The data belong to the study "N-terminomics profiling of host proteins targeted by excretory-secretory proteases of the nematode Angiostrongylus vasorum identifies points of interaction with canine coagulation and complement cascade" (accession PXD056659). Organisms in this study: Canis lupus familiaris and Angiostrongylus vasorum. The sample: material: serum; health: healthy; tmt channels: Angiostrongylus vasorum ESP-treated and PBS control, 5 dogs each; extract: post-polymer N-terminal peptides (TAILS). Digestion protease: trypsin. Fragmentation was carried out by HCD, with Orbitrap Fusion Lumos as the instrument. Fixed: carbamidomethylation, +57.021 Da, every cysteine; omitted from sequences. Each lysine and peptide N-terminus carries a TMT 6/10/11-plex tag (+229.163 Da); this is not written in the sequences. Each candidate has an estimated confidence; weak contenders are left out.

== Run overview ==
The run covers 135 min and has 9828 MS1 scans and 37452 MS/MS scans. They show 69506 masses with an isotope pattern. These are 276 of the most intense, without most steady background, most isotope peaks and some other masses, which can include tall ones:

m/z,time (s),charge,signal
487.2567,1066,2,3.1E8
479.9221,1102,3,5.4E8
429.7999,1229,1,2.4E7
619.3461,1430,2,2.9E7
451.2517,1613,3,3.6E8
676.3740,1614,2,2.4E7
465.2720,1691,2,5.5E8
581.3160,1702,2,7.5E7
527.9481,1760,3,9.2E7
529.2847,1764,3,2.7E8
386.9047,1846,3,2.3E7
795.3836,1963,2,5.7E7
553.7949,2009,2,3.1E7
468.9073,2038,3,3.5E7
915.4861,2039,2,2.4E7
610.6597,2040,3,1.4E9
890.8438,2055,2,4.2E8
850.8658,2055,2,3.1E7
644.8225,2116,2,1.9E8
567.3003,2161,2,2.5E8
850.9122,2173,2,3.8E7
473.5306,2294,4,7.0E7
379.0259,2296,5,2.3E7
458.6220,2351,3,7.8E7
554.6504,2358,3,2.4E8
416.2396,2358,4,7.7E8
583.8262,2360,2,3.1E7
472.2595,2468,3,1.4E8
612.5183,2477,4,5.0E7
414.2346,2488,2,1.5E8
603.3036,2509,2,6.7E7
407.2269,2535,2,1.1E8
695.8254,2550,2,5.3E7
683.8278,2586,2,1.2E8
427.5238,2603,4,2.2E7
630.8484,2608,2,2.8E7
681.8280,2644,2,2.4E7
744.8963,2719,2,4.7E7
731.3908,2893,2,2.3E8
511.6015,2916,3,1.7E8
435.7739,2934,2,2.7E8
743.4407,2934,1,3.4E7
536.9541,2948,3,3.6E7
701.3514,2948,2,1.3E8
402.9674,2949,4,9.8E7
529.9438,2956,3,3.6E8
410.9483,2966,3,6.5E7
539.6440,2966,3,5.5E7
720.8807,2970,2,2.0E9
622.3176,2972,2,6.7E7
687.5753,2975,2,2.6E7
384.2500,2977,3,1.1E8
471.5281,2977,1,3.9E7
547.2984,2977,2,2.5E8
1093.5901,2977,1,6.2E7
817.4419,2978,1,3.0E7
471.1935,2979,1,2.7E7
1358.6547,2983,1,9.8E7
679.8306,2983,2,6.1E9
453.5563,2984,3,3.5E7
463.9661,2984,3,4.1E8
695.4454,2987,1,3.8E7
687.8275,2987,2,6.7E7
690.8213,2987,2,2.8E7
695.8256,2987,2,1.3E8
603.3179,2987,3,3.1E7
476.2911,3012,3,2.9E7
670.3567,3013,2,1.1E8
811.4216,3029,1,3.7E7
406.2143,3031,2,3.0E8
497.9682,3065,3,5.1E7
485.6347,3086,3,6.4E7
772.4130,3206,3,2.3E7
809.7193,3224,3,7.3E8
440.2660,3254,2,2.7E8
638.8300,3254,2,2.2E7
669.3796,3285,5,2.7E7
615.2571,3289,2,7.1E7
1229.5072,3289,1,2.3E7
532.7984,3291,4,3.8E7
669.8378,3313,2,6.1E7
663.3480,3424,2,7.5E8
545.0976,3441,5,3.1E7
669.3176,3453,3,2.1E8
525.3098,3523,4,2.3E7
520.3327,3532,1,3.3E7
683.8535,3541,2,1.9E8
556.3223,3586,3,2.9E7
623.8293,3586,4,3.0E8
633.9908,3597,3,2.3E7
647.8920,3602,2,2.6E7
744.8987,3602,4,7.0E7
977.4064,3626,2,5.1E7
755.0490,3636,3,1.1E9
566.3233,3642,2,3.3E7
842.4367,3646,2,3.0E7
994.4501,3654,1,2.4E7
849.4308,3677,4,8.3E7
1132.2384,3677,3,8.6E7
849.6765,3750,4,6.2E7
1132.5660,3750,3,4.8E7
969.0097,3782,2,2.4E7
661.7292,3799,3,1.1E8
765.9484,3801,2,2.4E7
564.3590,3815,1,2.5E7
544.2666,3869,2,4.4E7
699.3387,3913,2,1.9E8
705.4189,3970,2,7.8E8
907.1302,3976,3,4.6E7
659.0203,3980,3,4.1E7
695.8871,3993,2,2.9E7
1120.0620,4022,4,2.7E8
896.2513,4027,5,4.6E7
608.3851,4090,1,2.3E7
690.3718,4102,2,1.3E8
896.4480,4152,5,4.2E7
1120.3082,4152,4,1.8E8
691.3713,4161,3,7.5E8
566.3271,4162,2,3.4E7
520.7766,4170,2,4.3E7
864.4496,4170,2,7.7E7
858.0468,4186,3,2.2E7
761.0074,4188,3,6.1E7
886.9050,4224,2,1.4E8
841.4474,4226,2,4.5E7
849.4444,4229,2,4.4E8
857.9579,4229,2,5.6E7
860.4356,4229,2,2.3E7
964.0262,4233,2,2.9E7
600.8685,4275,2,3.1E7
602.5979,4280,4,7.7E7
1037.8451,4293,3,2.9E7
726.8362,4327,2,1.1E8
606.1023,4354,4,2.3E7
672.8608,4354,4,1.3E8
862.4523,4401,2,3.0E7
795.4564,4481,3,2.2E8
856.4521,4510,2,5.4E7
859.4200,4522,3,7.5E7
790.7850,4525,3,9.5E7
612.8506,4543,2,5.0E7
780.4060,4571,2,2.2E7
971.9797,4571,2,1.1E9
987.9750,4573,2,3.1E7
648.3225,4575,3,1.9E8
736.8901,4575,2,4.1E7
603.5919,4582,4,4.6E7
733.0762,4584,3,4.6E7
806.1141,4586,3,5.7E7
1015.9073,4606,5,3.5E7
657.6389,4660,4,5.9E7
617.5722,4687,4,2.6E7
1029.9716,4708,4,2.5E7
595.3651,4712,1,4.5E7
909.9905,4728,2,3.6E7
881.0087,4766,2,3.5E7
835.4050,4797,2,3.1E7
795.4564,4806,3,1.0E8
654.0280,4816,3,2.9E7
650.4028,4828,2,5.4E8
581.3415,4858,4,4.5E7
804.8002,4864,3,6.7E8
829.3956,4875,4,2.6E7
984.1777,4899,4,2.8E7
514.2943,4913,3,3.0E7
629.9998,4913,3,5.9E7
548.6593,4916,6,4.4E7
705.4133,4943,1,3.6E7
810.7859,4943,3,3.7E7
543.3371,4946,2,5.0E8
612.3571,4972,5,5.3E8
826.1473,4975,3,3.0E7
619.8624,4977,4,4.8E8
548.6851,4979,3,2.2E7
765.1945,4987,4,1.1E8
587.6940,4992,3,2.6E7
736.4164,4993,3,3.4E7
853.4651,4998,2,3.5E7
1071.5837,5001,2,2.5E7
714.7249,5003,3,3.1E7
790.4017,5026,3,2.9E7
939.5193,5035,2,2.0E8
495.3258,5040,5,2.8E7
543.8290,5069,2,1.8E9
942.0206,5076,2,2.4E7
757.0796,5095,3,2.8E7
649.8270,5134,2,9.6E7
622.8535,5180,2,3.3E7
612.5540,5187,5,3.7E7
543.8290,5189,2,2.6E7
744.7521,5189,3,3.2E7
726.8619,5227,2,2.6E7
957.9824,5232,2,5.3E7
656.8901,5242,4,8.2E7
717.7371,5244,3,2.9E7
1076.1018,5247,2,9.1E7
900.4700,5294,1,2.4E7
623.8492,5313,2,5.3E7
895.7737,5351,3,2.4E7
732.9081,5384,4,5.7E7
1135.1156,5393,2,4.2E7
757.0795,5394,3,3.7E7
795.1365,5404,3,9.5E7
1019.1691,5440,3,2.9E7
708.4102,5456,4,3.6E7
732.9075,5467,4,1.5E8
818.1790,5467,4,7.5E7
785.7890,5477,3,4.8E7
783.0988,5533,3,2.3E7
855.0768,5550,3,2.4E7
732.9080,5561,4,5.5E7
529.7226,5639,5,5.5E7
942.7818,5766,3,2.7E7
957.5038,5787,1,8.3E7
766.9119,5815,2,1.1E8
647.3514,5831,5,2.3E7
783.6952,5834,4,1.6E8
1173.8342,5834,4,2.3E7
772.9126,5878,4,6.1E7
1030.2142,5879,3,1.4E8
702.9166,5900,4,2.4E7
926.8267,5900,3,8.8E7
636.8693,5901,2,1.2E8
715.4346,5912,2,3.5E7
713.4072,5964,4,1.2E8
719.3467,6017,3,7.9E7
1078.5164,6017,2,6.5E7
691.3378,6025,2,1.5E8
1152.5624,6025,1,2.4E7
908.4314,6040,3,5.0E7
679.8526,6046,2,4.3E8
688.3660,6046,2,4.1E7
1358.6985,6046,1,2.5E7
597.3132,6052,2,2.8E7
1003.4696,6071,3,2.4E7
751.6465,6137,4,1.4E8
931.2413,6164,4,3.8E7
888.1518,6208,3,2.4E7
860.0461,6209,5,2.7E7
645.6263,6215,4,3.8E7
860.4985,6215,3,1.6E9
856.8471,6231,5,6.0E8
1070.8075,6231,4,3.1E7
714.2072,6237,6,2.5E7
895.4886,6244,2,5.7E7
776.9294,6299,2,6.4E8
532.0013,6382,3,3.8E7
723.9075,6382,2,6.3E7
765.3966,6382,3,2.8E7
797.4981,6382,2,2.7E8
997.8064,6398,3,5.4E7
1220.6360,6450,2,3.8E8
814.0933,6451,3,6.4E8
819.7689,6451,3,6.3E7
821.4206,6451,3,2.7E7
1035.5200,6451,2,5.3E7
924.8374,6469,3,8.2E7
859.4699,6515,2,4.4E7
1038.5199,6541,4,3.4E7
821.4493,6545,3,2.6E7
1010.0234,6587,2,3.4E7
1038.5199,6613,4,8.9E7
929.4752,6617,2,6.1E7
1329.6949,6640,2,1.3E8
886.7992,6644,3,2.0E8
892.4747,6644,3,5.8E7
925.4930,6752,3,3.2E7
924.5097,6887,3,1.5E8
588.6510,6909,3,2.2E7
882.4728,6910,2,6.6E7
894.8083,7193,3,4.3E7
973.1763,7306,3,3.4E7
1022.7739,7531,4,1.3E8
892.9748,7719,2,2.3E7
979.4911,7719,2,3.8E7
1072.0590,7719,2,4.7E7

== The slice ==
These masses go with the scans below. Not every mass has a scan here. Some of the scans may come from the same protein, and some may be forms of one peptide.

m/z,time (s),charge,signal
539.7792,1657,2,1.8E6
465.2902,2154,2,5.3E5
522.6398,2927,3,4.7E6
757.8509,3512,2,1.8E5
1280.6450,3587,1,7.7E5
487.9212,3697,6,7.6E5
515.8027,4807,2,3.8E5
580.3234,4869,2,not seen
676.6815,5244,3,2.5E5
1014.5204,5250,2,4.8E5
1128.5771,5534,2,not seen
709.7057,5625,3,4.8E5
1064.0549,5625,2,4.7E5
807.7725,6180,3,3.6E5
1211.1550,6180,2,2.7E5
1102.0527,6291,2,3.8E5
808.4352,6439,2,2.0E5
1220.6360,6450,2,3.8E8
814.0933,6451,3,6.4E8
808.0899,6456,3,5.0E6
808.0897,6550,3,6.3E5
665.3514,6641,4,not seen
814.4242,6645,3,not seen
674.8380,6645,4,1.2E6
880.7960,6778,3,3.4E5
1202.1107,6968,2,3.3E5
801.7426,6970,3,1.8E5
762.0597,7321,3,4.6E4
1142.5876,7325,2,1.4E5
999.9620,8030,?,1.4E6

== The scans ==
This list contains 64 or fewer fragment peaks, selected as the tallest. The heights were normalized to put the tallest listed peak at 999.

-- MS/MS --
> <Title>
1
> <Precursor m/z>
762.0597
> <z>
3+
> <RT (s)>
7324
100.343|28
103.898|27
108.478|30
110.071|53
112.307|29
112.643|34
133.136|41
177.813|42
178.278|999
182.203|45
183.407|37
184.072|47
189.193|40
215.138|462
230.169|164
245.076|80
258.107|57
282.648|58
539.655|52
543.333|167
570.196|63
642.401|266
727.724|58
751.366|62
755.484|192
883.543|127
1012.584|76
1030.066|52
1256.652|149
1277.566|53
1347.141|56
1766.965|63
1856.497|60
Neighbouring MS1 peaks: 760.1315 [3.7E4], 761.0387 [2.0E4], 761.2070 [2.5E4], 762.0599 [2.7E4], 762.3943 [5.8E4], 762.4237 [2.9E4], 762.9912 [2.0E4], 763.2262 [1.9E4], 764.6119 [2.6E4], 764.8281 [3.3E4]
Assigned peaks: y2 +PV at 215.138 | b3 +ALE at 543.333 | b4 +V at 642.401 | b5 +L at 755.484 | b6 +Q at 883.543 | b7 +E at 1012.584 | b9 +ED at 1256.652 | cleaved tag at 230.169
Best candidate: ALEVLQEEDLIDEDDIPV - 0.90
Protein: C4a anaphylatoxin (LOC481722, A0A8P0PB17, Canis lupus)

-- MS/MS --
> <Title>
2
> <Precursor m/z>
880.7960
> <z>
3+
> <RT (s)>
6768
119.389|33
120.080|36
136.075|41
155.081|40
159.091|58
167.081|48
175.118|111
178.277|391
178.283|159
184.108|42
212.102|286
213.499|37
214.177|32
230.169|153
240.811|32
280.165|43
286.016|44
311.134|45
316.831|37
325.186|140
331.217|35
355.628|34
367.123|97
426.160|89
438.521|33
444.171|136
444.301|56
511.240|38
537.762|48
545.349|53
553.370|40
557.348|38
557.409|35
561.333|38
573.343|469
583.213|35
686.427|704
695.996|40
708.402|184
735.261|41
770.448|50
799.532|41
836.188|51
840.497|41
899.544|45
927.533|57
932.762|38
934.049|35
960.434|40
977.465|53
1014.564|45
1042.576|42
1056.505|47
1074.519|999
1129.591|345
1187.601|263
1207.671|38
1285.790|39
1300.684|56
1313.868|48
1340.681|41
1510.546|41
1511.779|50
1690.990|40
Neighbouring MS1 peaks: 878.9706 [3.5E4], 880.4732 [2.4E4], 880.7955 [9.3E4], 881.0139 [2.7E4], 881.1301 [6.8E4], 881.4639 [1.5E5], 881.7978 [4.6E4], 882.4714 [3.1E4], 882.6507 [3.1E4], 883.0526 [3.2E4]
Assigned peaks: y1 +R at 175.118 | y5 at 561.333 | y6 +F at 708.402 | y9 +D[Dehydrated]GD at 977.465 | y10 +P at 1074.519 | y10++ at 537.762 | y11 +I at 1187.601 | y12 +I at 1300.684 | y14 +PN at 1511.779 | b1 +T at 331.217 | b2 +L at 444.301 | b3 +E at 573.343 | b4 +I at 686.427 | b6 +PG at 840.497 | b7 +S at 927.533 | b8 +S at 1014.564 | b9 +D at 1129.591 | b11 +PN at 1340.681 | y9-NH3 at 960.434 | y10-H2O at 1056.505 | a3 at 545.349 | int PG at 155.081 | int PN-CO at 184.108 | int PN at 212.102 | int PNI at 325.186 | int PD[Dehydrated]GD at 367.123 | int PGSSD at 444.171 | imm(F) at 120.080 | cleaved tag at 230.169
Best candidate: TLEIPGSSDPNIIPD[Dehydrated]GDFSSLVR - 0.45; TLEIPGSSDPNIIPDGD[Dehydrated]FSSLVR - 0.45
The doubt is over which residue is modified.
Protein: C4a anaphylatoxin (LOC481722, A0A8P0PB17, Canis lupus)

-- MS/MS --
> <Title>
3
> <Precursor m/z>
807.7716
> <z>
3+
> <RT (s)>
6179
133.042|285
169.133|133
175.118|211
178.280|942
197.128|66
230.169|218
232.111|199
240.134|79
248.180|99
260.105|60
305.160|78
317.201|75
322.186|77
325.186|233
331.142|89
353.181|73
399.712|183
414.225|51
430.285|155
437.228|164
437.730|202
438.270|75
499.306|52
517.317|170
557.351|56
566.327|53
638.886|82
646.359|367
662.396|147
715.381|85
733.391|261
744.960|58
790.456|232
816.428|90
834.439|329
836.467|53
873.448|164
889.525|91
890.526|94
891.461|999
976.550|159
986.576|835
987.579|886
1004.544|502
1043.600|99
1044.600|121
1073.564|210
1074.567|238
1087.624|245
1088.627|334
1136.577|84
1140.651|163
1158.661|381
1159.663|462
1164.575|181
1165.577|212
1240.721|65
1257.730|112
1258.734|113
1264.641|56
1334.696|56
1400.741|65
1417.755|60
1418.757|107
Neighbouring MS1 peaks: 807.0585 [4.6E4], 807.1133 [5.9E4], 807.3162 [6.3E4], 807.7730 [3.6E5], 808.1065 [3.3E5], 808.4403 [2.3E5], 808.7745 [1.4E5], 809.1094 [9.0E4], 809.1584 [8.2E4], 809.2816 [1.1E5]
Assigned peaks: y1 +R at 175.118 | y2 +F at 322.186 | y5 +IQV at 662.396 | y6 +Q at 790.456 | y7 +V at 889.525 | y8 +P at 986.576 | y9 +T at 1087.624 | y10 +A at 1158.661 | y11 +V at 1257.730 | y12 +C at 1417.755 | b1 +S at 317.201 | b2 +L at 430.285 | b3 +S at 517.317 | b4 +E at 646.359 | b5 +S at 733.391 | b6 +T at 834.439 | b7 +G at 891.461 | b8 +L at 1004.544 | b9 +C at 1164.575 | y2-NH3 at 305.160 | y10-H2O at 1140.651 | y12-NH3 at 1400.741 | b3-H2O at 499.306 | b5-H2O at 715.381 | b6-H2O at 816.428 | b7-H2O at 873.448 | a8 at 976.550 | a9 at 1136.577 | int PV-CO at 169.133 | int PV at 197.128 | int CV-CO at 232.111 | int CV at 260.105 | int PVQ at 325.186 | int GLC at 331.142 | int PVQI at 438.270 | int PVQIQ at 566.327 | imm(C(cam)) at 133.042 | cleaved tag at 230.169 | y7 13C at 890.526 | y8 13C at 987.579 | y10 13C at 1159.663 | b9 13C at 1165.577 | y11 13C at 1258.734
Best candidate: SLSESTGLCVATPVQIQVFR - 0.99
Protein: C4a anaphylatoxin (LOC481722, A0A8P0PB17, Canis lupus)

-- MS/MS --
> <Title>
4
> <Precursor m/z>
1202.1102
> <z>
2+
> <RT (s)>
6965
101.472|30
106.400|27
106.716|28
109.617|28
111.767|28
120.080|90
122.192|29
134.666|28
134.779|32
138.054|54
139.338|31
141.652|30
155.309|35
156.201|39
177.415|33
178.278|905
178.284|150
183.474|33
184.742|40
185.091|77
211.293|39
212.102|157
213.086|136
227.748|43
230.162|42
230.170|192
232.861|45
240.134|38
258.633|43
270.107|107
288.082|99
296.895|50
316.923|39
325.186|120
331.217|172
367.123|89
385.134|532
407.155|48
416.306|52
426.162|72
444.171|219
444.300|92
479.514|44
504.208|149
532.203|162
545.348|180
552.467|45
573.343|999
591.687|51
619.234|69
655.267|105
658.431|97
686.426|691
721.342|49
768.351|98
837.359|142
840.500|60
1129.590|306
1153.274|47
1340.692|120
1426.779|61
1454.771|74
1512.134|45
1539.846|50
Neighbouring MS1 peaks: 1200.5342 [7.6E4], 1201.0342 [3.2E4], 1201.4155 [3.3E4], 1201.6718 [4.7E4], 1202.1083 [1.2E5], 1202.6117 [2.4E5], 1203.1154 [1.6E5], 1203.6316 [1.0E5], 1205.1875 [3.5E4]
Assigned peaks: y8 at 837.359 | b1 +T at 331.217 | b2 +L at 444.300 | b3 +E at 573.343 | b4 +I at 686.426 | b6 +PG at 840.500 | b9 +SSD at 1129.590 | b11 +PN at 1340.692 | a2 at 416.306 | a3 at 545.348 | a4 at 658.431 | int PDG at 270.107 | int DGD at 288.082 | int PNI at 325.186 | int PDGD at 385.134 | int GDFS at 407.155 | int PGSSD at 444.171 | int PDGDF at 532.203 | int PDGDFS at 619.234 | imm(F) at 120.080 | cleaved tag at 230.170
Best candidate: TLEIPGSSDPNIIPDGDFSSL - 0.90
Protein: C4a anaphylatoxin (LOC481722, A0A8P0PB17, Canis lupus)

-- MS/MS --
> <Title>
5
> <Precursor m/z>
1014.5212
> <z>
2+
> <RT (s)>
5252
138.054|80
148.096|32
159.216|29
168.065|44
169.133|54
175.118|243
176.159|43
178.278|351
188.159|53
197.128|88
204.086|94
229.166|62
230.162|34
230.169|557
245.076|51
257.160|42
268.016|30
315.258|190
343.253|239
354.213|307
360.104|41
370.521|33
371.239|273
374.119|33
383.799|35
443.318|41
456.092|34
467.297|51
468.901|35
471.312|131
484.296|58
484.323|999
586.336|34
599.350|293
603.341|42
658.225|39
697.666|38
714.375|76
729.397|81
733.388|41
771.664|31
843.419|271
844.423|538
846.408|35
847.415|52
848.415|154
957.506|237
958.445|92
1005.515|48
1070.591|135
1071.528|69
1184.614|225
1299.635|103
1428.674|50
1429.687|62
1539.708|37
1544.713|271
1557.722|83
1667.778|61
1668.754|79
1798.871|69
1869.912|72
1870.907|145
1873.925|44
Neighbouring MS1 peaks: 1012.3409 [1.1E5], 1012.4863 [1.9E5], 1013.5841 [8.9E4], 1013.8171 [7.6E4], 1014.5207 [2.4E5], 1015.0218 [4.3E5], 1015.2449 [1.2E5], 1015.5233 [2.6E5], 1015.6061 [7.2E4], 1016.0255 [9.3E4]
Assigned peaks: y1 +R at 175.118 | y3 +PV at 371.239 | y4 +I at 484.323 | y5 +D at 599.350 | y6 +D at 714.375 | y7 +E at 843.419 | y8 +D at 958.445 | y9 +I at 1071.528 | y10 +L at 1184.614 | y11 +D at 1299.635 | y12 +E at 1428.674 | y13 +E at 1557.722 | b1 +L at 343.253 | b2 +Q at 471.312 | b4 +EE at 729.397 | b5 +D at 844.423 | b6 +L at 957.506 | b7 +I at 1070.591 | b10 +DED at 1429.687 | b11 +D at 1544.713 | y2-NH3 at 257.160 | y3-NH3 at 354.213 | y4-NH3 at 467.297 | y13-H2O at 1539.708 | y14-H2O at 1667.778 | y14-NH3 at 1668.754 | a1 at 315.258 | a2 at 443.318 | parent-H2O++ at 1005.515 | int PV-CO at 169.133 | int PV at 197.128 | int ED at 245.076 | int DED at 360.104 | int EED at 374.119 | cleaved tag at 230.169
Best candidate: LQEEDLIDEDDIPVR - 0.99
Protein: C4a anaphylatoxin (LOC481722, A0A8P0PB17, Canis lupus)

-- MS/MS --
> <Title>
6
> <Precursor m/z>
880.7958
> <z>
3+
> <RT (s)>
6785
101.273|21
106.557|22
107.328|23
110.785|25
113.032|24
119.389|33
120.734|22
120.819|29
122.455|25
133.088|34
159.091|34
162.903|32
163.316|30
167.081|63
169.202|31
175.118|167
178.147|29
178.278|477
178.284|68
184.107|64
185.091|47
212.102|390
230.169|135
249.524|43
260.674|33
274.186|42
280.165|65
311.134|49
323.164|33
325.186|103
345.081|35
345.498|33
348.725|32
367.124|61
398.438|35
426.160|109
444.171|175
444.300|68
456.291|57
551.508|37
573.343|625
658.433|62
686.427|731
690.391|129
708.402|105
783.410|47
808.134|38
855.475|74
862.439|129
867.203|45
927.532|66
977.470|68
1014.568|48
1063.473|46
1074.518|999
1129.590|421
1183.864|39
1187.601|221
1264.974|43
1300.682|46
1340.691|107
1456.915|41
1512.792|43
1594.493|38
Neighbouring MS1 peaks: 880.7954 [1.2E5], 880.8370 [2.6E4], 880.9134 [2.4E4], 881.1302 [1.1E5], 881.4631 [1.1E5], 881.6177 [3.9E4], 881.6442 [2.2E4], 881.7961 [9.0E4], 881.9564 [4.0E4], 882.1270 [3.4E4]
Against scan 4, this peptide measures about 237.16 Da heavier. Recurring here: that scan's b2, b3, b4, b9 and b11. Shifted by that mass: scan 4's y8 to 1074.518 (y10 here).
Assigned peaks: y1 +R at 175.118 | y2 +V at 274.186 | y4 +S[Dehydrated]L at 456.291 | y6 +FS at 690.391 | y8 +GD at 862.439 | y9 +D at 977.470 | y10 +P at 1074.518 | y11 +I at 1187.601 | y12 +I at 1300.682 | b2 +TL at 444.300 | b3 +E at 573.343 | b4 +I at 686.427 | b7 +PGS at 927.532 | b8 +S at 1014.568 | b9 +D at 1129.590 | b11 +PN at 1340.691 | a4 at 658.433 | int PN-CO at 184.107 | int PN at 212.102 | int PNI at 325.186 | int PGSSD at 444.171 | cleaved tag at 230.169
Best candidate: TLEIPGSSDPNIIPDGDFSS[Dehydrated]LVR - 0.80; TLEIPGSSDPNIIPDGDFS[Dehydrated]SLVR - 0.05; another sequence or form - 0.15
The doubt is over which residue is modified.
Protein: C4a anaphylatoxin (LOC481722, A0A8P0PB17, Canis lupus)

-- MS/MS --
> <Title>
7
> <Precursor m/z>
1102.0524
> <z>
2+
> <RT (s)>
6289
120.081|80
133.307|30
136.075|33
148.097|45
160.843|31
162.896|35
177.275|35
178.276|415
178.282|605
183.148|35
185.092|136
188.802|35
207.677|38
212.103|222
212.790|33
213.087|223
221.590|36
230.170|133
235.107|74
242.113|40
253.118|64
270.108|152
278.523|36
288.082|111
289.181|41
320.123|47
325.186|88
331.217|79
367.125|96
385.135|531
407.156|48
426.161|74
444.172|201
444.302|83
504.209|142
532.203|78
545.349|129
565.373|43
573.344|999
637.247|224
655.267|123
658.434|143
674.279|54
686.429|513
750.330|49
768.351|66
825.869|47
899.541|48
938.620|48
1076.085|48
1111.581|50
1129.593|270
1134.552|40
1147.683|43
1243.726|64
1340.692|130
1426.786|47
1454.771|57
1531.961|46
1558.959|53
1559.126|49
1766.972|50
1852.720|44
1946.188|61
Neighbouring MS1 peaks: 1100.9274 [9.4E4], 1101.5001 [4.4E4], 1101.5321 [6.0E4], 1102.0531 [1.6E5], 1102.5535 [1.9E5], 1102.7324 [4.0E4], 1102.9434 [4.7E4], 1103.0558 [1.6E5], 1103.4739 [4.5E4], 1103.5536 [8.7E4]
Compared with scan 4, this peptide measures about 200.12 Da lighter. Shared peaks include scan 4's b1, b2, b3, b4, b9 and b11. Moved by the same mass: that scan's y8 to 637.247 (y6 here).
Assigned peaks: y2 +FS at 253.118 | y6 at 637.247 | y7 +I at 750.330 | b1 +T at 331.217 | b2 +L at 444.302 | b3 +E at 573.344 | b4 +I at 686.429 | b9 at 1129.593 | b11 +PN at 1340.692 | y2-H2O at 235.107 | y4-H2O at 407.156 | b9-H2O at 1111.581 | a3 at 545.349 | a4 at 658.434 | int PGS at 242.113 | int PDG at 270.108 | int DGD at 288.082 | int GDF at 320.123 | int PNI at 325.186 | int PDGD at 385.135 | int PGSSD at 444.172 | int PDGDF at 532.203 | imm(F) at 120.081 | cleaved tag at 230.170
Best candidate: TLEIPGSSDPNIIPDGDFS - 0.99
Protein: C4a anaphylatoxin (LOC481722, A0A8P0PB17, Canis lupus)

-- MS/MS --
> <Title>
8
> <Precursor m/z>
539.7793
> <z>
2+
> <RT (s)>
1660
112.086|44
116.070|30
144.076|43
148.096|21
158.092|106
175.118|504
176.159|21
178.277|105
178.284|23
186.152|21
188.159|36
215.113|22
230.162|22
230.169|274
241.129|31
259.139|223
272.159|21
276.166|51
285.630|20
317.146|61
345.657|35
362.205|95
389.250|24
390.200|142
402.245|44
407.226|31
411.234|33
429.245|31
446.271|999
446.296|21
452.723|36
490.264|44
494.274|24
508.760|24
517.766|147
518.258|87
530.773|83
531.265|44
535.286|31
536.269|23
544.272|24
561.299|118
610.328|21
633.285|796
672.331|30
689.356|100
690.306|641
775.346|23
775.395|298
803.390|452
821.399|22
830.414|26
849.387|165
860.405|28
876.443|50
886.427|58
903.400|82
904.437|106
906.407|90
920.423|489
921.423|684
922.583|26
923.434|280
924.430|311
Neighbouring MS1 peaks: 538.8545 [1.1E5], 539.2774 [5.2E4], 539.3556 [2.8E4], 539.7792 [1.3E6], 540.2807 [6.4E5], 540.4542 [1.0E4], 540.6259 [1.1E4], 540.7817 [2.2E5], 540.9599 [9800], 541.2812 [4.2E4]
Assigned peaks: y1 +R at 175.118 | y2 +T at 276.166 | y3 +L at 389.250 | y4 +G at 446.271 | y5 +D at 561.299 | y6 +Q at 689.356 | b1 +C at 390.200 | b2 +Q at 518.258 | b3 +D at 633.285 | b4 +G at 690.306 | b5 +L at 803.390 | b6 +T at 904.437 | y1-NH3 at 158.092 | y2-NH3 at 259.139 | y4-NH3 at 429.245 | y5-NH3 at 544.272 | y6-NH3 at 672.331 | b6-H2O at 886.427 | a1 at 362.205 | a2 at 490.264 | a5 at 775.395 | a6 at 876.443 | parent-H2O++ at 530.773 | parent-NH3++ at 531.265 | int GLT at 272.159 | imm(R-NH3) at 112.086 | cleaved tag at 230.169
Best candidate: CQDGLTR - 0.99
Protein: C4a anaphylatoxin (LOC481722, A0A8P0PB17, Canis lupus)

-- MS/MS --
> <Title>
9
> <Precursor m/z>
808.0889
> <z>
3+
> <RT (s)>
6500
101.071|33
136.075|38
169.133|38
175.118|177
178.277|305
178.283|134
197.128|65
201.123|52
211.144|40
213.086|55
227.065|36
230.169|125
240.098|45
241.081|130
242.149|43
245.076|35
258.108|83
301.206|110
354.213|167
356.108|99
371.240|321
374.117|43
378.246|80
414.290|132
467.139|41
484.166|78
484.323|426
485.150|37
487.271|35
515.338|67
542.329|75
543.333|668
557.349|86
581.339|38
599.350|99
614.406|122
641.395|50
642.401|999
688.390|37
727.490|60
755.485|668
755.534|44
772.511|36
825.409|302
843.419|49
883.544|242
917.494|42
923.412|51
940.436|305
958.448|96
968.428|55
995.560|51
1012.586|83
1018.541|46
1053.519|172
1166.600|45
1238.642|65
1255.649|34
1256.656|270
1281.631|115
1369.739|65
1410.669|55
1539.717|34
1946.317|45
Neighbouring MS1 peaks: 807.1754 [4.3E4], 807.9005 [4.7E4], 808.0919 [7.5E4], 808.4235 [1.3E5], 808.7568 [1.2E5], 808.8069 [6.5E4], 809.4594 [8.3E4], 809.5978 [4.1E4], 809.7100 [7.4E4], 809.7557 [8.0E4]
Assigned peaks: nothing assigned
Best candidate: unknown

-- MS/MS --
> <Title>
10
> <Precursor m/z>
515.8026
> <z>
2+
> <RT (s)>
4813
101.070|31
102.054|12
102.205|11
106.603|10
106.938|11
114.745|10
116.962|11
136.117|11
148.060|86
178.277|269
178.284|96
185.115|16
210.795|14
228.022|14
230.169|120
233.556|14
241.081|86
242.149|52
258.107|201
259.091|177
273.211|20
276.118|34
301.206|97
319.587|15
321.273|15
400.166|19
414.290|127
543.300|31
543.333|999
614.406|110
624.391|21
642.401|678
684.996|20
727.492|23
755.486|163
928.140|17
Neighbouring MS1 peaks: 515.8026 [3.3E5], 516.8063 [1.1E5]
Compared with scan 1, this peptide measures about 1253.57 Da lighter. Recurring here: scan 1's b3, b4 and b5.
Assigned peaks: y1 +E at 148.060 | y2 +Q at 276.118 | b1 +A at 301.206 | b2 +L at 414.290 | b3 +E at 543.333 | b4 +V at 642.401 | b5 +L at 755.486 | y2-H2O at 258.107 | y2-NH3 at 259.091 | b4-H2O at 624.391 | a1 at 273.211 | a4 at 614.406 | a5 at 727.492 | int LQ at 242.149 | imm(Q) at 101.070 | imm(E) at 102.054 | cleaved tag at 230.169
Best candidate: ALEVLQE - 0.99
Protein: C4a anaphylatoxin (LOC481722, A0A8P0PB17, Canis lupus)

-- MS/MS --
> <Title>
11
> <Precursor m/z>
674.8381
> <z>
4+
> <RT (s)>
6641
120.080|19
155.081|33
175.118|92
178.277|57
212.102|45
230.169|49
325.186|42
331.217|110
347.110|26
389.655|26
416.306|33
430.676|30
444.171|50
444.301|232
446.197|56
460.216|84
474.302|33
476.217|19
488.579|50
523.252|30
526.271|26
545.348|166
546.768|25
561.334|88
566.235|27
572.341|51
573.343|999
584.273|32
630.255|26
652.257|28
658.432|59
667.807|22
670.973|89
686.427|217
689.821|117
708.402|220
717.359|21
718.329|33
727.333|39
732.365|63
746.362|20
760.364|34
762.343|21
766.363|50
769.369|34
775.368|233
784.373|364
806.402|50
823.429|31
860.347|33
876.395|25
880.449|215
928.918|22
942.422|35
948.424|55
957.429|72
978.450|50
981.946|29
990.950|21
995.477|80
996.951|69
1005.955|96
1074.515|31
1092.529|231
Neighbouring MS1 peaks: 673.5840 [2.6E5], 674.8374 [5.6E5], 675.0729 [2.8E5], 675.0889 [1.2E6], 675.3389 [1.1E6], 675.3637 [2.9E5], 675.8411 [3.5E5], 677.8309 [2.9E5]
Compared with scan 4, this peptide measures about 293.12 Da heavier. Recurring here: scan 4's b1, b2, b3 and b4.
Assigned peaks: y1 +R at 175.118 | y4 +SLV at 474.302 | y5 +S at 561.334 | y6 +F at 708.402 | y7 +D at 823.429 | y8 +G at 880.449 | y9 +D at 995.477 | y10 +P at 1092.529 | y10++ at 546.768 | y17++ at 928.918 | y18++ +G at 957.429 | y19++ +P at 1005.955 | b1 +T at 331.217 | b2 +L at 444.301 | b3 +E at 573.343 | b4 +I at 686.427 | y7-NH3 at 806.402 | y9-NH3 at 978.450 | y10-H2O at 1074.515 | y16-H2O++ at 876.395 | y18-H2O++ at 948.424 | y19-H2O++ at 996.951 | a2 at 416.306 | a3 at 545.348 | a4 at 658.432 | int PG at 155.081 | int PN at 212.102 | int PNI at 325.186 | imm(F) at 120.080 | cleaved tag at 230.169
Best candidate: TLEIPGSSDPNIIPDGDFSSLVR + a calcium ion in place of two protons (+37.947 Da) (site open) - 0.90
Protein: C4a anaphylatoxin (LOC481722, A0A8P0PB17, Canis lupus)

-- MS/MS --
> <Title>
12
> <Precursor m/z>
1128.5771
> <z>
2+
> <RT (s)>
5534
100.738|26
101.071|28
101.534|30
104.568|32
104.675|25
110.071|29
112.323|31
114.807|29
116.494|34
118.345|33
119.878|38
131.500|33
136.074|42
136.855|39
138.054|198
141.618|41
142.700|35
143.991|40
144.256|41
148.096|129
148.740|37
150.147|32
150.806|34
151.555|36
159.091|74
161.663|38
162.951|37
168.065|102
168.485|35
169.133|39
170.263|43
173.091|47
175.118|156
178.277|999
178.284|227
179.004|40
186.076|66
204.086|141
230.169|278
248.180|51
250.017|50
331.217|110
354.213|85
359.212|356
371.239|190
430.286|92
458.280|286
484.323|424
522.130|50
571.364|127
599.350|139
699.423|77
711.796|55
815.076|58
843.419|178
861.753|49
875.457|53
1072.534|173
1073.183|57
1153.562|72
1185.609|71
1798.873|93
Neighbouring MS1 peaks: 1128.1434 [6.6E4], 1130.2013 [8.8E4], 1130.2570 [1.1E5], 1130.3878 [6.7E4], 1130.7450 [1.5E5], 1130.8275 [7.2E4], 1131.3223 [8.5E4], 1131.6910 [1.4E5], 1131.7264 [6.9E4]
Compared with scan 5, this peptide measures about 228.11 Da heavier. Recurring here: scan 5's y1, y3, y4, y5 and y7. Shifted by that mass: scan 5's b1 to 571.364 (b3 here), b2 to 699.423 (b4 here), b5 to 1072.534 (b7 here), b6 to 1185.609 (b8 here).
Assigned peaks: y1 +R at 175.118 | y3 +PV at 371.239 | y4 +I at 484.323 | y5 +D at 599.350 | y7 +ED at 843.419 | y15 at 1798.873 | b1 +E at 359.212 | b2 +V at 458.280 | b3 +L at 571.364 | b4 +Q at 699.423 | b7 +EED at 1072.534 | b8 +L at 1185.609 | y3-NH3 at 354.213 | a1 at 331.217 | a2 at 430.286 | imm(Q) at 101.071 | cleaved tag at 230.169
Best candidate: EVLQEEDLIDEDDIPVR - 0.99
Protein: C4a anaphylatoxin (LOC481722, A0A8P0PB17, Canis lupus)

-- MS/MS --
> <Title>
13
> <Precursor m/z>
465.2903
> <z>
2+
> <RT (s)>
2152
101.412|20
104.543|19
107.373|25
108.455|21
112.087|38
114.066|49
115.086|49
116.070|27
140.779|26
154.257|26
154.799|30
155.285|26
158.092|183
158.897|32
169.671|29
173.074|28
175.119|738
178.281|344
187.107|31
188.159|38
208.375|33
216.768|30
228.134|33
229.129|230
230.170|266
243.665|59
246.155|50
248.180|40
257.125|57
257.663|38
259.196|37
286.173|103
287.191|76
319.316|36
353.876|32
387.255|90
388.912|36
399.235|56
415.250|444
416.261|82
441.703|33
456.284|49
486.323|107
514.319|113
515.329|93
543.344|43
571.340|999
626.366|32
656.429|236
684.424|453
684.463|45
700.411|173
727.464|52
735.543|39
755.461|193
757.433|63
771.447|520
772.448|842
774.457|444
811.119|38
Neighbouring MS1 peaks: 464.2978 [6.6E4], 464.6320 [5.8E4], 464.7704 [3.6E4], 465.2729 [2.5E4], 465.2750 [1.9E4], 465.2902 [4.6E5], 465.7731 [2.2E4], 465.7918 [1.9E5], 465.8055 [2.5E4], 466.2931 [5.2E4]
Assigned peaks: y1 +R at 175.119 | y2 +A at 246.155 | y4 +GL at 416.261 | y5 +V at 515.329 | b1 +G at 287.191 | b2 +Q at 415.250 | b3 +V at 514.319 | b4 +G at 571.340 | b5 +L at 684.424 | b6 +A at 755.461 | y1-NH3 at 158.092 | y2-NH3 at 229.129 | y4-NH3 at 399.235 | y6-NH3 at 626.366 | a1 at 259.196 | a2 at 387.255 | a3 at 486.323 | a4 at 543.344 | a5 at 656.429 | a6 at 727.464 | parent-H2O++ at 456.284 | int QV at 228.134 | imm(R-NH3) at 112.087 | cleaved tag at 230.170
Best candidate: GQVGLAR - 0.99
Protein: C4a anaphylatoxin (LOC481722, A0A8P0PB17, Canis lupus)

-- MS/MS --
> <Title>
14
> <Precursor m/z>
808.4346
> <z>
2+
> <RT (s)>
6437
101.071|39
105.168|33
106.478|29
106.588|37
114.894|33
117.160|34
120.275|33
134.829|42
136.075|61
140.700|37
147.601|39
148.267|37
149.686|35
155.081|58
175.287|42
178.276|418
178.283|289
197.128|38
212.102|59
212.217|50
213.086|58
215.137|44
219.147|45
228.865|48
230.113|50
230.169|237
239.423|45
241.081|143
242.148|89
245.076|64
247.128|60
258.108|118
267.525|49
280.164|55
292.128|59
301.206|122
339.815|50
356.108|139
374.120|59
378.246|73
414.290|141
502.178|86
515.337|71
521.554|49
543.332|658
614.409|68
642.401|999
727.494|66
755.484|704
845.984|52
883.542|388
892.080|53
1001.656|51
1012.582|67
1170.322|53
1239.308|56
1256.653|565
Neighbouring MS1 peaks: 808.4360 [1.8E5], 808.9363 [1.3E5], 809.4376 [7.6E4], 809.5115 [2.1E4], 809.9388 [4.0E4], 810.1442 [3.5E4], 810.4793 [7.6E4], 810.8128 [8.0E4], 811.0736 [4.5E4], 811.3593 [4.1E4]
Relative to scan 10, the neutral mass is about 585.26 Da heavier. The peaks in common include scan 10's b1, b2, b3, b4 and b5.
Assigned peaks: y2 +ID at 247.128 | b1 +A at 301.206 | b2 +L at 414.290 | b3 +E at 543.332 | b4 +V at 642.401 | b5 +L at 755.484 | b6 +Q at 883.542 | b7 +E at 1012.582 | b9 +ED at 1256.653 | a3 at 515.337 | a4 at 614.409 | a5 at 727.494 | int QE-CO at 230.113 | int LQ at 242.148 | int ED at 245.076 | int QE at 258.108 | int EED-H2O at 356.108 | int EED at 374.120 | int QEED at 502.178 | imm(Q) at 101.071 | cleaved tag at 230.169
Best candidate: ALEVLQEEDLID - 0.99
Protein: C4a anaphylatoxin (LOC481722, A0A8P0PB17, Canis lupus)

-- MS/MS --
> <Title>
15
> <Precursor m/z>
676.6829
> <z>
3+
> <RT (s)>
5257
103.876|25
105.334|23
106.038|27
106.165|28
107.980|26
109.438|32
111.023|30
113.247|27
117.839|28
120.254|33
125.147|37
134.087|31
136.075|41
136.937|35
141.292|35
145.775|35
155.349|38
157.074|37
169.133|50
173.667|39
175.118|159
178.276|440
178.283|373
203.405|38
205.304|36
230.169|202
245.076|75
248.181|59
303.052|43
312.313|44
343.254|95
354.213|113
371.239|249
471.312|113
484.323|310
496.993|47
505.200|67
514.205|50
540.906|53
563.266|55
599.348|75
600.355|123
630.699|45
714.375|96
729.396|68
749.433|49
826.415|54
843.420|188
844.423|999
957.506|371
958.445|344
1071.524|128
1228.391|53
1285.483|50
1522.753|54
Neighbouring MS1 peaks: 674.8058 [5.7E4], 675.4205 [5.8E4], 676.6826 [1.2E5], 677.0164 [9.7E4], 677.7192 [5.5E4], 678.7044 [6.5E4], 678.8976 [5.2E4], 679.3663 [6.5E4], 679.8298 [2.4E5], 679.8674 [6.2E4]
The same neutral mass as scan 5, at another charge and at about the same time. Shared peaks include that scan's y1, y3, y4, y5, y6, y7, y8 and y9.
Assigned peaks: y1 +R at 175.118 | y3 +PV at 371.239 | y4 +I at 484.323 | y5 +D at 599.348 | y6 +D at 714.375 | y7 +E at 843.420 | y8 +D at 958.445 | y9 +I at 1071.524 | b1 +L at 343.254 | b2 +Q at 471.312 | b3 +E at 600.355 | b4 +E at 729.396 | b5 +D at 844.423 | b6 +L at 957.506 | y3-NH3 at 354.213 | b5-H2O at 826.415 | int ED at 245.076 | cleaved tag at 230.169
Best candidate: LQEEDLIDEDDIPVR - 0.99
Protein: C4a anaphylatoxin (LOC481722, A0A8P0PB17, Canis lupus)

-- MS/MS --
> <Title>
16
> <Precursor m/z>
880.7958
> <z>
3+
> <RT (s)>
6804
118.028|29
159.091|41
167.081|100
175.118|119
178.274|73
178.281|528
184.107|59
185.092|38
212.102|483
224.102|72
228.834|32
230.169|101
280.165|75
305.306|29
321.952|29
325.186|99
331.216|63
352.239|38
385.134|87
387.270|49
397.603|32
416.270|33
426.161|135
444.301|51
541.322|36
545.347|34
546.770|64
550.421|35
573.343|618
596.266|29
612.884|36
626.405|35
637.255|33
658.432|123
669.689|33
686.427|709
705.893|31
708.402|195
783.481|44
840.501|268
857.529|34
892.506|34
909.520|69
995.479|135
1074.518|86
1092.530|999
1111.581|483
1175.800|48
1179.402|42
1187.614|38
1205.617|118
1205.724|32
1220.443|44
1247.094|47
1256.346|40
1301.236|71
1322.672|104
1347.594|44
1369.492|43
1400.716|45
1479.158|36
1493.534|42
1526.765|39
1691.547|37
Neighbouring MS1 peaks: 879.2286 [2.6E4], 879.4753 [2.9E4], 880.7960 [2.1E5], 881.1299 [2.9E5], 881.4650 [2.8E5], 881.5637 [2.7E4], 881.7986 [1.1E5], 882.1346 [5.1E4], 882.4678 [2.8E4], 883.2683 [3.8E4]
Compared with scan 11, this peptide measures about 55.96 Da lighter. The peaks in common include that scan's b2, b3, b4, y1, y6, y9, y10 and y10++.
Assigned peaks: y1 +R at 175.118 | y3 +LV at 387.270 | y6 +FSS at 708.402 | y9 +DGD at 995.479 | y10 +P at 1092.530 | y10++ at 546.770 | y11 +I at 1205.617 | b1 +T at 331.216 | b2 +L at 444.301 | b3 +E at 573.343 | b4 +I at 686.427 | b5 +P at 783.481 | b6 +G at 840.501 | b7 +S[Dehydrated] at 909.520 | b9 +SD at 1111.581 | b11 +PN at 1322.672 | y10-H2O at 1074.518 | a3 at 545.347 | a4 at 658.432 | int PN-CO at 184.107 | int PN at 212.102 | int PGS[Dehydrated] at 224.102 | int PNI at 325.186 | int PDGD at 385.134 | int PGS[Dehydrated]SD at 426.161 | cleaved tag at 230.169
Best candidate: TLEIPGS[Dehydrated]SDPNIIPDGDFSSLVR - 0.60; TLEIPGSS[Dehydrated]DPNIIPDGDFSSLVR - 0.20; TLEIPGSSD[Dehydrated]PNIIPDGDFSSLVR - 0.10
The doubt is over which residue is modified.
Protein: C4a anaphylatoxin (LOC481722, A0A8P0PB17, Canis lupus)

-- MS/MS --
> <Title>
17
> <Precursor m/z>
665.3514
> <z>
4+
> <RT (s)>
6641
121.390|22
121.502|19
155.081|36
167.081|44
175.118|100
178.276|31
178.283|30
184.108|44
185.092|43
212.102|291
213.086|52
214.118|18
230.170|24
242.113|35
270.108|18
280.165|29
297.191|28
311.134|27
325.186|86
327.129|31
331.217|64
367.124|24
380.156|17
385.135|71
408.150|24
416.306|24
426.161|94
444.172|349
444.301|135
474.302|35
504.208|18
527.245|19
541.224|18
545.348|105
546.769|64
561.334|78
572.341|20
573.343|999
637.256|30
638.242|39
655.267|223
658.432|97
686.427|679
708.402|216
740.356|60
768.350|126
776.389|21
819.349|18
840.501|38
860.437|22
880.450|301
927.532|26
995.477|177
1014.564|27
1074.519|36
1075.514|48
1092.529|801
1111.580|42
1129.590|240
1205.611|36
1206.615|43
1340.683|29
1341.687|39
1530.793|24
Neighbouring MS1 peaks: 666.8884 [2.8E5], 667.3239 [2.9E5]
Compared with scan 11, the neutral mass is about 37.95 Da lighter. Recurring here: that scan's y1, y4, y5, y6, y8, y9, y10 and y10++.
Assigned peaks: y1 +R at 175.118 | y4 +SLV at 474.302 | y5 +S at 561.334 | y6 +F at 708.402 | y8 +GD at 880.450 | y9 +D at 995.477 | y10 +P at 1092.529 | y10++ at 546.769 | y11 +I at 1205.611 | b1 +T at 331.217 | b2 +L at 444.301 | b3 +E at 573.343 | b4 +I at 686.427 | b6 +PG at 840.501 | b7 +S at 927.532 | b8 +S at 1014.564 | b9 +D at 1129.590 | b11 +PN at 1340.683 | y10-H2O at 1074.519 | b9-H2O at 1111.580 | a2 at 416.306 | a3 at 545.348 | a4 at 658.432 | int PG at 155.081 | int PN-CO at 184.108 | int DP-CO at 185.092 | int PN at 212.102 | int DP at 213.086 | int PGS at 242.113 | int PDG at 270.108 | int PNI at 325.186 | int DPN at 327.129 | int PDGD at 385.135 | int PGSSD at 444.172 | int PGSSDP at 541.224 | cleaved tag at 230.170 | y10-H2O 13C at 1075.514 | y11 13C at 1206.615 | b11 13C at 1341.687
Best candidate: TLEIPGSSDPNIIPDGDFSSLVR - 0.99
Protein: C4a anaphylatoxin (LOC481722, A0A8P0PB17, Canis lupus)

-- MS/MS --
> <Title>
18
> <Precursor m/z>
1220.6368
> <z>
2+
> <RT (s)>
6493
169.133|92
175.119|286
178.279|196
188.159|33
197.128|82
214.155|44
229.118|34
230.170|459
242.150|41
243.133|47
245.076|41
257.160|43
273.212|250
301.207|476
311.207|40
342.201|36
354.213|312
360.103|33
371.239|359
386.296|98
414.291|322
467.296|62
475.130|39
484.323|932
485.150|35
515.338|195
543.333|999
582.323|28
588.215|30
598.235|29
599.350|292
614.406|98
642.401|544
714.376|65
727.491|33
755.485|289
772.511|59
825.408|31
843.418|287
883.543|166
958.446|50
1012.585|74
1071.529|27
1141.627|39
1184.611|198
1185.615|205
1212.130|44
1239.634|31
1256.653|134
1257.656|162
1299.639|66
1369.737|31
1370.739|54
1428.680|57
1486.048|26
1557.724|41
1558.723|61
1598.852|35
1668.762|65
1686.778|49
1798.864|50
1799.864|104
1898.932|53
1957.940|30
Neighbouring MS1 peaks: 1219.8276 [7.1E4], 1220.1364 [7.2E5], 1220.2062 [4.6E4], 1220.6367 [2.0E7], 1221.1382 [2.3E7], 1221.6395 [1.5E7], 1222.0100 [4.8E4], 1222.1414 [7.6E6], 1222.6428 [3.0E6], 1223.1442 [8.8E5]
Against scan 1, this peptide measures about 156.10 Da heavier. The peaks in common include that scan's b3, b4, b5, b6, b7 and b9. Moved by the same mass: scan 1's y2 to 371.239 (y3 here).
Assigned peaks: y1 +R at 175.119 | y3 +PV at 371.239 | y4 +I at 484.323 | y5 +D at 599.350 | y6 +D at 714.376 | y7 +E at 843.418 | y8 +D at 958.446 | y9 +I at 1071.529 | y10 +L at 1184.611 | y11 +D at 1299.639 | y12 +E at 1428.680 | y13 +E at 1557.724 | y15 +LQ at 1798.864 | b1 +A at 301.207 | b2 +L at 414.291 | b3 +E at 543.333 | b4 +V at 642.401 | b5 +L at 755.485 | b6 +Q at 883.543 | b7 +E at 1012.585 | b8 +E at 1141.627 | b9 +D at 1256.653 | b10 +L at 1369.737 | y2-NH3 at 257.160 | y3-NH3 at 354.213 | y4-NH3 at 467.296 | y5-NH3 at 582.323 | y7-H2O at 825.408 | y14-NH3 at 1668.762 | b9-NH3 at 1239.634 | a1 at 273.212 | a2 at 386.296 | a3 at 515.338 | a4 at 614.406 | a5 at 727.491 | parent-NH3++ at 1212.130 | int PV-CO at 169.133 | int PV at 197.128 | int LQ-CO at 214.155 | int EV at 229.118 | int LQ at 242.150 | int LE at 243.133 | int ED at 245.076 | int LEV at 342.201 | int DED at 360.103 | int DEDD at 475.130 | cleaved tag at 230.170 | y10 13C at 1185.615 | b9 13C at 1257.656 | y13 13C at 1558.723 | y15 13C at 1799.864
Best candidate: ALEVLQEEDLIDEDDIPVR - 0.99
Protein: C4a anaphylatoxin (LOC481722, A0A8P0PB17, Canis lupus)

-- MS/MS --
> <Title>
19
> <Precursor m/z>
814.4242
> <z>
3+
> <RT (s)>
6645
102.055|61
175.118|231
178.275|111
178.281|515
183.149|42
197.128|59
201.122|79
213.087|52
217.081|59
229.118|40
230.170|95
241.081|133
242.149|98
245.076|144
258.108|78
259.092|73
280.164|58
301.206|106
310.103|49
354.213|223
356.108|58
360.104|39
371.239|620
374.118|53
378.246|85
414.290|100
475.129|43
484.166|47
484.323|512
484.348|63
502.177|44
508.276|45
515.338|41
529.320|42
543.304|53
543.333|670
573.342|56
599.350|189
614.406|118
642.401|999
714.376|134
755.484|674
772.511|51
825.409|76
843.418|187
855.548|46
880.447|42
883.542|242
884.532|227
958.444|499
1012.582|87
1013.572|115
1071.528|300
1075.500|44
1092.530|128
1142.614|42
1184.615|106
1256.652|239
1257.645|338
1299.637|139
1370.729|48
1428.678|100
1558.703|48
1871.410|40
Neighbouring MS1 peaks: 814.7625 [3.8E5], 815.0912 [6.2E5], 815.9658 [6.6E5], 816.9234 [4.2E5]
Against scan 18, this peptide measures about 0.99 Da heavier. Shared peaks include that scan's y5, y6, y7, y8, y9, y10, y11 and y12. Moved by the same mass: scan 18's b6 to 884.532, b7 to 1013.572, b8 to 1142.614, b9 to 1257.645, b10 to 1370.729.
Assigned peaks: y1 +R at 175.118 | y3 +PV at 371.239 | y4 +I at 484.323 | y5 +D at 599.350 | y6 +D at 714.376 | y7 +E at 843.418 | y8 +D at 958.444 | y9 +I at 1071.528 | y10 +L at 1184.615 | y11 +D at 1299.637 | y12 +E at 1428.678 | b1 +A at 301.206 | b2 +L at 414.290 | b3 +E at 543.333 | b4 +V at 642.401 | b5 +L at 755.484 | b6 +Q[Deamidated] at 884.532 | b7 +E at 1013.572 | b8 +E at 1142.614 | b9 +D at 1257.645 | b10 +L at 1370.729 | y3-NH3 at 354.213 | y7-H2O at 825.409 | a3 at 515.338 | a4 at 614.406 | int PV at 197.128 | int EV-CO at 201.122 | int ED-CO at 217.081 | int EV at 229.118 | int Q[Deamidated]E-H2O at 241.081 | int ED at 245.076 | int Q[Deamidated]E at 259.092 | int EED-H2O at 356.108 | int DED at 360.104 | int EED at 374.118 | int DEDD at 475.129 | imm(E) at 102.055 | cleaved tag at 230.170
Best candidate: ALEVLQ[Deamidated]EEDLIDEDDIPVR - 0.65; ALEVLQEEDLIDEDDIPVR via the M+1 peak - 0.15; another sequence or form - 0.20
Either deamidation, or the instrument picked a heavier isotope.
Protein: C4a anaphylatoxin (LOC481722, A0A8P0PB17, Canis lupus), if the peptide is right

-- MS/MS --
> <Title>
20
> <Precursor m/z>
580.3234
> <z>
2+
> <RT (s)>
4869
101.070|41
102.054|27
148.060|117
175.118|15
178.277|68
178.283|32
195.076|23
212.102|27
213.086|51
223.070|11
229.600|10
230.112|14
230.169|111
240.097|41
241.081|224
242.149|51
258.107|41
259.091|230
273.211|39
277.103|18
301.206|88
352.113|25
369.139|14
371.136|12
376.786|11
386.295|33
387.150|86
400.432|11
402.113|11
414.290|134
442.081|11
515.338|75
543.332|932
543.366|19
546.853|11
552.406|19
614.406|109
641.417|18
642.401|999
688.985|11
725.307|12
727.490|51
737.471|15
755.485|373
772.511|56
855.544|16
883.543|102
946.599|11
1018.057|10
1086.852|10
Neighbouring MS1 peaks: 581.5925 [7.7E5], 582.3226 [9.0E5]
Relative to scan 10, this peptide measures about 129.04 Da heavier. The peaks in common include that scan's b1, b2, b3, b4, b5 and y1.
Assigned peaks: y1 +E at 148.060 | y2 +E at 277.103 | b1 +A at 301.206 | b2 +L at 414.290 | b3 +E at 543.332 | b4 +V at 642.401 | b5 +L at 755.485 | b6 +Q at 883.543 | y2-H2O at 259.091 | y3-H2O at 387.150 | b5-H2O at 737.471 | a1 at 273.211 | a2 at 386.295 | a3 at 515.338 | a4 at 614.406 | a5 at 727.490 | a6 at 855.544 | int QE-CO at 230.112 | int QE-H2O at 240.097 | int LQ at 242.149 | int QE at 258.107 | imm(Q) at 101.070 | imm(E) at 102.054 | cleaved tag at 230.169
Best candidate: ALEVLQEE - 0.99
Protein: C4a anaphylatoxin (LOC481722, A0A8P0PB17, Canis lupus)

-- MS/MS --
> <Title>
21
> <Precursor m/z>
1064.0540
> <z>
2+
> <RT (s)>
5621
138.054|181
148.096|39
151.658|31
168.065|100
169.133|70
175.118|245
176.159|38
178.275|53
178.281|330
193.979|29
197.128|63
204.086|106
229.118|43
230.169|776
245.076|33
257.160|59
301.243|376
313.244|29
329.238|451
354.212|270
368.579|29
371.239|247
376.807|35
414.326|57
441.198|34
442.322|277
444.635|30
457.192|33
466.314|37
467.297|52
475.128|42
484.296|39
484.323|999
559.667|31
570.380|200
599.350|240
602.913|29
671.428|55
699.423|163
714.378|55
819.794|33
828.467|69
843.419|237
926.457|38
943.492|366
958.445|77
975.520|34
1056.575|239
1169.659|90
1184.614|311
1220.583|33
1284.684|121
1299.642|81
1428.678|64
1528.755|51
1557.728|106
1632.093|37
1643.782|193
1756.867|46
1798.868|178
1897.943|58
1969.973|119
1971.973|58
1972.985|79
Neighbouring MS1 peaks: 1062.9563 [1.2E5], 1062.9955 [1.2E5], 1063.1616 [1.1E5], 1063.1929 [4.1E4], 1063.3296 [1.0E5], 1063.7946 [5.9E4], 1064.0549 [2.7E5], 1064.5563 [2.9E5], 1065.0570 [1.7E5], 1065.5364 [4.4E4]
Compared with scan 5, this peptide measures about 99.07 Da heavier. Shared peaks include scan 5's y5, y6, y7, y8, y10, y11, y12 and y13. Shifted by that mass: scan 5's b1 to 442.322 (b2 here), b2 to 570.380 (b3 here), b4 to 828.467 (b5 here), b5 to 943.492 (b6 here), b6 to 1056.575 (b7 here).
Assigned peaks: y1 +R at 175.118 | y3 +PV at 371.239 | y4 +I at 484.323 | y5 +D at 599.350 | y6 +D at 714.378 | y7 +E at 843.419 | y8 +D at 958.445 | y10 +LI at 1184.614 | y11 +D at 1299.642 | y12 +E at 1428.678 | y13 +E at 1557.728 | y15 +LQ at 1798.868 | b1 +V at 329.238 | b2 +L at 442.322 | b3 +Q at 570.380 | b4 +E at 699.423 | b5 +E at 828.467 | b6 +D at 943.492 | b7 +L at 1056.575 | b8 +I at 1169.659 | b9 +D at 1284.684 | b11 +ED at 1528.755 | b12 +D at 1643.782 | b13 +I at 1756.867 | y2-NH3 at 257.160 | y3-NH3 at 354.212 | y4-H2O at 466.314 | y4-NH3 at 467.297 | b6-NH3 at 926.457 | a1 at 301.243 | a2 at 414.326 | a4 at 671.428 | int PV-CO at 169.133 | int PV at 197.128 | int DL at 229.118 | int ED at 245.076 | int DDIP at 441.198 | int DEDD at 475.128 | cleaved tag at 230.169
Best candidate: VLQEEDLIDEDDIPVR - 0.99
Protein: C4a anaphylatoxin (LOC481722, A0A8P0PB17, Canis lupus)

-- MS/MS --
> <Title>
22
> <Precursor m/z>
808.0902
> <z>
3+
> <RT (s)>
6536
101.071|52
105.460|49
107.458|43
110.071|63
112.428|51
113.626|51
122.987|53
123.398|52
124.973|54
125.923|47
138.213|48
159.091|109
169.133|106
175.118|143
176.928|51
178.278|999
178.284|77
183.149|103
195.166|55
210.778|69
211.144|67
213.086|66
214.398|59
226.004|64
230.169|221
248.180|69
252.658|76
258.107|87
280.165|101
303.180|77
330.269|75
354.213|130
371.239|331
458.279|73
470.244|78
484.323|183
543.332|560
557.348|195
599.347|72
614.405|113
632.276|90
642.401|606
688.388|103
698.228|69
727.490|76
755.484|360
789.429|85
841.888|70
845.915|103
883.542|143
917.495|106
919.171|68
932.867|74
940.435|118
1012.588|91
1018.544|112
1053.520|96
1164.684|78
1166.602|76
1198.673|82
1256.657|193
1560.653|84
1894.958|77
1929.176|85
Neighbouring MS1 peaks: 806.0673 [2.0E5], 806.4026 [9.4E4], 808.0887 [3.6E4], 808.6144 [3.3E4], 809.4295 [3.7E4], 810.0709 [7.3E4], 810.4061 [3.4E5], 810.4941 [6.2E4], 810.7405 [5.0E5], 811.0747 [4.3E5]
Assigned peaks: y1 +R at 175.118 | y3 +PV at 371.239 | y4 +I at 484.323 | y5 +D at 599.347 | y8 +D[Dehydrated]ED at 940.435 | y9 +I at 1053.520 | y10 +L at 1166.602 | b3 +ALE at 543.332 | b4 +V at 642.401 | b5 +L at 755.484 | b6 +Q at 883.542 | b7 +E at 1012.588 | b9 +ED at 1256.657 | y3-NH3 at 354.213 | a4 at 614.405 | a5 at 727.490 | imm(Q) at 101.071 | cleaved tag at 230.169
Best candidate: ALEVLQEEDLID[Dehydrated]EDDIPVR - 0.35; ALEVLQEEDLIDED[Dehydrated]DIPVR - 0.35; ALEVLQEEDLIDE[Dehydrated]DDIPVR - 0.20; another sequence or form - 0.10
The doubt is over which residue is modified.
Protein: C4a anaphylatoxin (LOC481722, A0A8P0PB17, Canis lupus)

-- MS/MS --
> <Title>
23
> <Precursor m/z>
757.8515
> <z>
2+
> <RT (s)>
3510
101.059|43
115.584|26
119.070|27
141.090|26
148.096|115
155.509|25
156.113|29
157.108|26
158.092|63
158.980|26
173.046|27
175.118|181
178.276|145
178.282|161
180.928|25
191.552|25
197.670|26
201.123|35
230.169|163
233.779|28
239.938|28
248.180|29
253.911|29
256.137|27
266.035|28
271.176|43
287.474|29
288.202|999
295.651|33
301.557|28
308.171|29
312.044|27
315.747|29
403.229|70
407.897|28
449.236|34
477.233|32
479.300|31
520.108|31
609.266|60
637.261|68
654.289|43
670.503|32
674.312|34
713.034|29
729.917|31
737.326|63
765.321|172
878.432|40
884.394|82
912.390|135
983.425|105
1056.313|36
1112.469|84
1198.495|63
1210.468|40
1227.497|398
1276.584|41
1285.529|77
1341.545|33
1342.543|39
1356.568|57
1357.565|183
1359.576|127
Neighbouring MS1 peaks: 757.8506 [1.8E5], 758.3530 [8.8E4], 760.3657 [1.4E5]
Assigned peaks: y1 +R at 175.118 | y2 +L at 288.202 | y3 +D at 403.229 | y7 at 878.432 | y9 +CC at 1198.495 | b2 +SC at 477.233 | b3 +C at 637.261 | b4 +Q at 765.321 | b5 +F at 912.390 | b6 +A at 983.425 | b7 +E at 1112.469 | b8 +D at 1227.497 | y1-H2O at 157.108 | y1-NH3 at 158.092 | y2-NH3 at 271.176 | b8-NH3 at 1210.468 | a2 at 449.236 | a3 at 609.266 | a4 at 737.326 | a5 at 884.394 | cleaved tag at 230.169
Best candidate: SCCQFAEDLR - 0.99
Protein: C4a anaphylatoxin (LOC481722, A0A8P0PB17, Canis lupus)

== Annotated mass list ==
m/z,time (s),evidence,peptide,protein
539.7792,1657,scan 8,CQDGLTR,C4a anaphylatoxin (A0A8P0PB17)
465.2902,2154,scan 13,GQVGLAR,C4a anaphylatoxin (A0A8P0PB17)
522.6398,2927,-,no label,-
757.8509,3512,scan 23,SCCQFAEDLR,C4a anaphylatoxin (A0A8P0PB17)
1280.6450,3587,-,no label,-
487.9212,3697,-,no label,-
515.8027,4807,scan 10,ALEVLQE,C4a anaphylatoxin (A0A8P0PB17)
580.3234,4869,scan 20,ALEVLQEE,C4a anaphylatoxin (A0A8P0PB17)
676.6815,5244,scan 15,LQEEDLIDEDDIPVR,C4a anaphylatoxin (A0A8P0PB17)
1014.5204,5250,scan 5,LQEEDLIDEDDIPVR,C4a anaphylatoxin (A0A8P0PB17)
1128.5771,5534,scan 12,EVLQEEDLIDEDDIPVR,C4a anaphylatoxin (A0A8P0PB17)
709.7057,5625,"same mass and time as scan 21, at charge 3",VLQEEDLIDEDDIPVR,C4a anaphylatoxin (A0A8P0PB17)
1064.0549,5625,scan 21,VLQEEDLIDEDDIPVR,C4a anaphylatoxin (A0A8P0PB17)
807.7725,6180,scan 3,SLSESTGLCVATPVQIQVFR,C4a anaphylatoxin (A0A8P0PB17)
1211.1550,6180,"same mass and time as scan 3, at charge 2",SLSESTGLCVATPVQIQVFR,C4a anaphylatoxin (A0A8P0PB17)
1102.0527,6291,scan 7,TLEIPGSSDPNIIPDGDFS,C4a anaphylatoxin (A0A8P0PB17)
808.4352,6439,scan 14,ALEVLQEEDLID,C4a anaphylatoxin (A0A8P0PB17)
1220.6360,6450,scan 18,ALEVLQEEDLIDEDDIPVR,C4a anaphylatoxin (A0A8P0PB17)
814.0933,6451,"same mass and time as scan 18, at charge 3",ALEVLQEEDLIDEDDIPVR,C4a anaphylatoxin (A0A8P0PB17)
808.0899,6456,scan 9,no label,-
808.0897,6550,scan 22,ALEVLQEEDLID[Dehydrated]EDDIPVR (site uncertain),C4a anaphylatoxin (A0A8P0PB17)
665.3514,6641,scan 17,TLEIPGSSDPNIIPDGDFSSLVR,C4a anaphylatoxin (A0A8P0PB17)
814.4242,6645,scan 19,ALEVLQ[Deamidated]EEDLIDEDDIPVR (uncertain),"C4a anaphylatoxin (A0A8P0PB17), if the peptide is right"
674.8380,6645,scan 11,TLEIPGSSDPNIIPDGDFSSLVR + a calcium ion in place of two protons (+37.947 Da) (site open),C4a anaphylatoxin (A0A8P0PB17)
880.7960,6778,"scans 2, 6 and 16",TLEIPGSSDPNIIPDGDFSS[Dehydrated]LVR (site uncertain),C4a anaphylatoxin (A0A8P0PB17)
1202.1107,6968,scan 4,TLEIPGSSDPNIIPDGDFSSL,C4a anaphylatoxin (A0A8P0PB17)
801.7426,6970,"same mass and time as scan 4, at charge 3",TLEIPGSSDPNIIPDGDFSSL,C4a anaphylatoxin (A0A8P0PB17)
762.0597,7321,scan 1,ALEVLQEEDLIDEDDIPV,C4a anaphylatoxin (A0A8P0PB17)
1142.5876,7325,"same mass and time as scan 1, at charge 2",ALEVLQEEDLIDEDDIPV,C4a anaphylatoxin (A0A8P0PB17)
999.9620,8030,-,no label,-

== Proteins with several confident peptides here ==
- Scans 1, 2, 3, 4, 5, 6, 7, 8, 10, 11, 12, 13, 14, 15, 16, 17, 18, 20, 21, 22 and 23: 15 peptides of C4a anaphylatoxin (LOC481722, A0A8P0PB17, Canis lupus). These scans cover residues 857-863, 888-897, 904-929, 966-985 and 1111-1133 of its 1898 residues. Scan 19 may belong here too.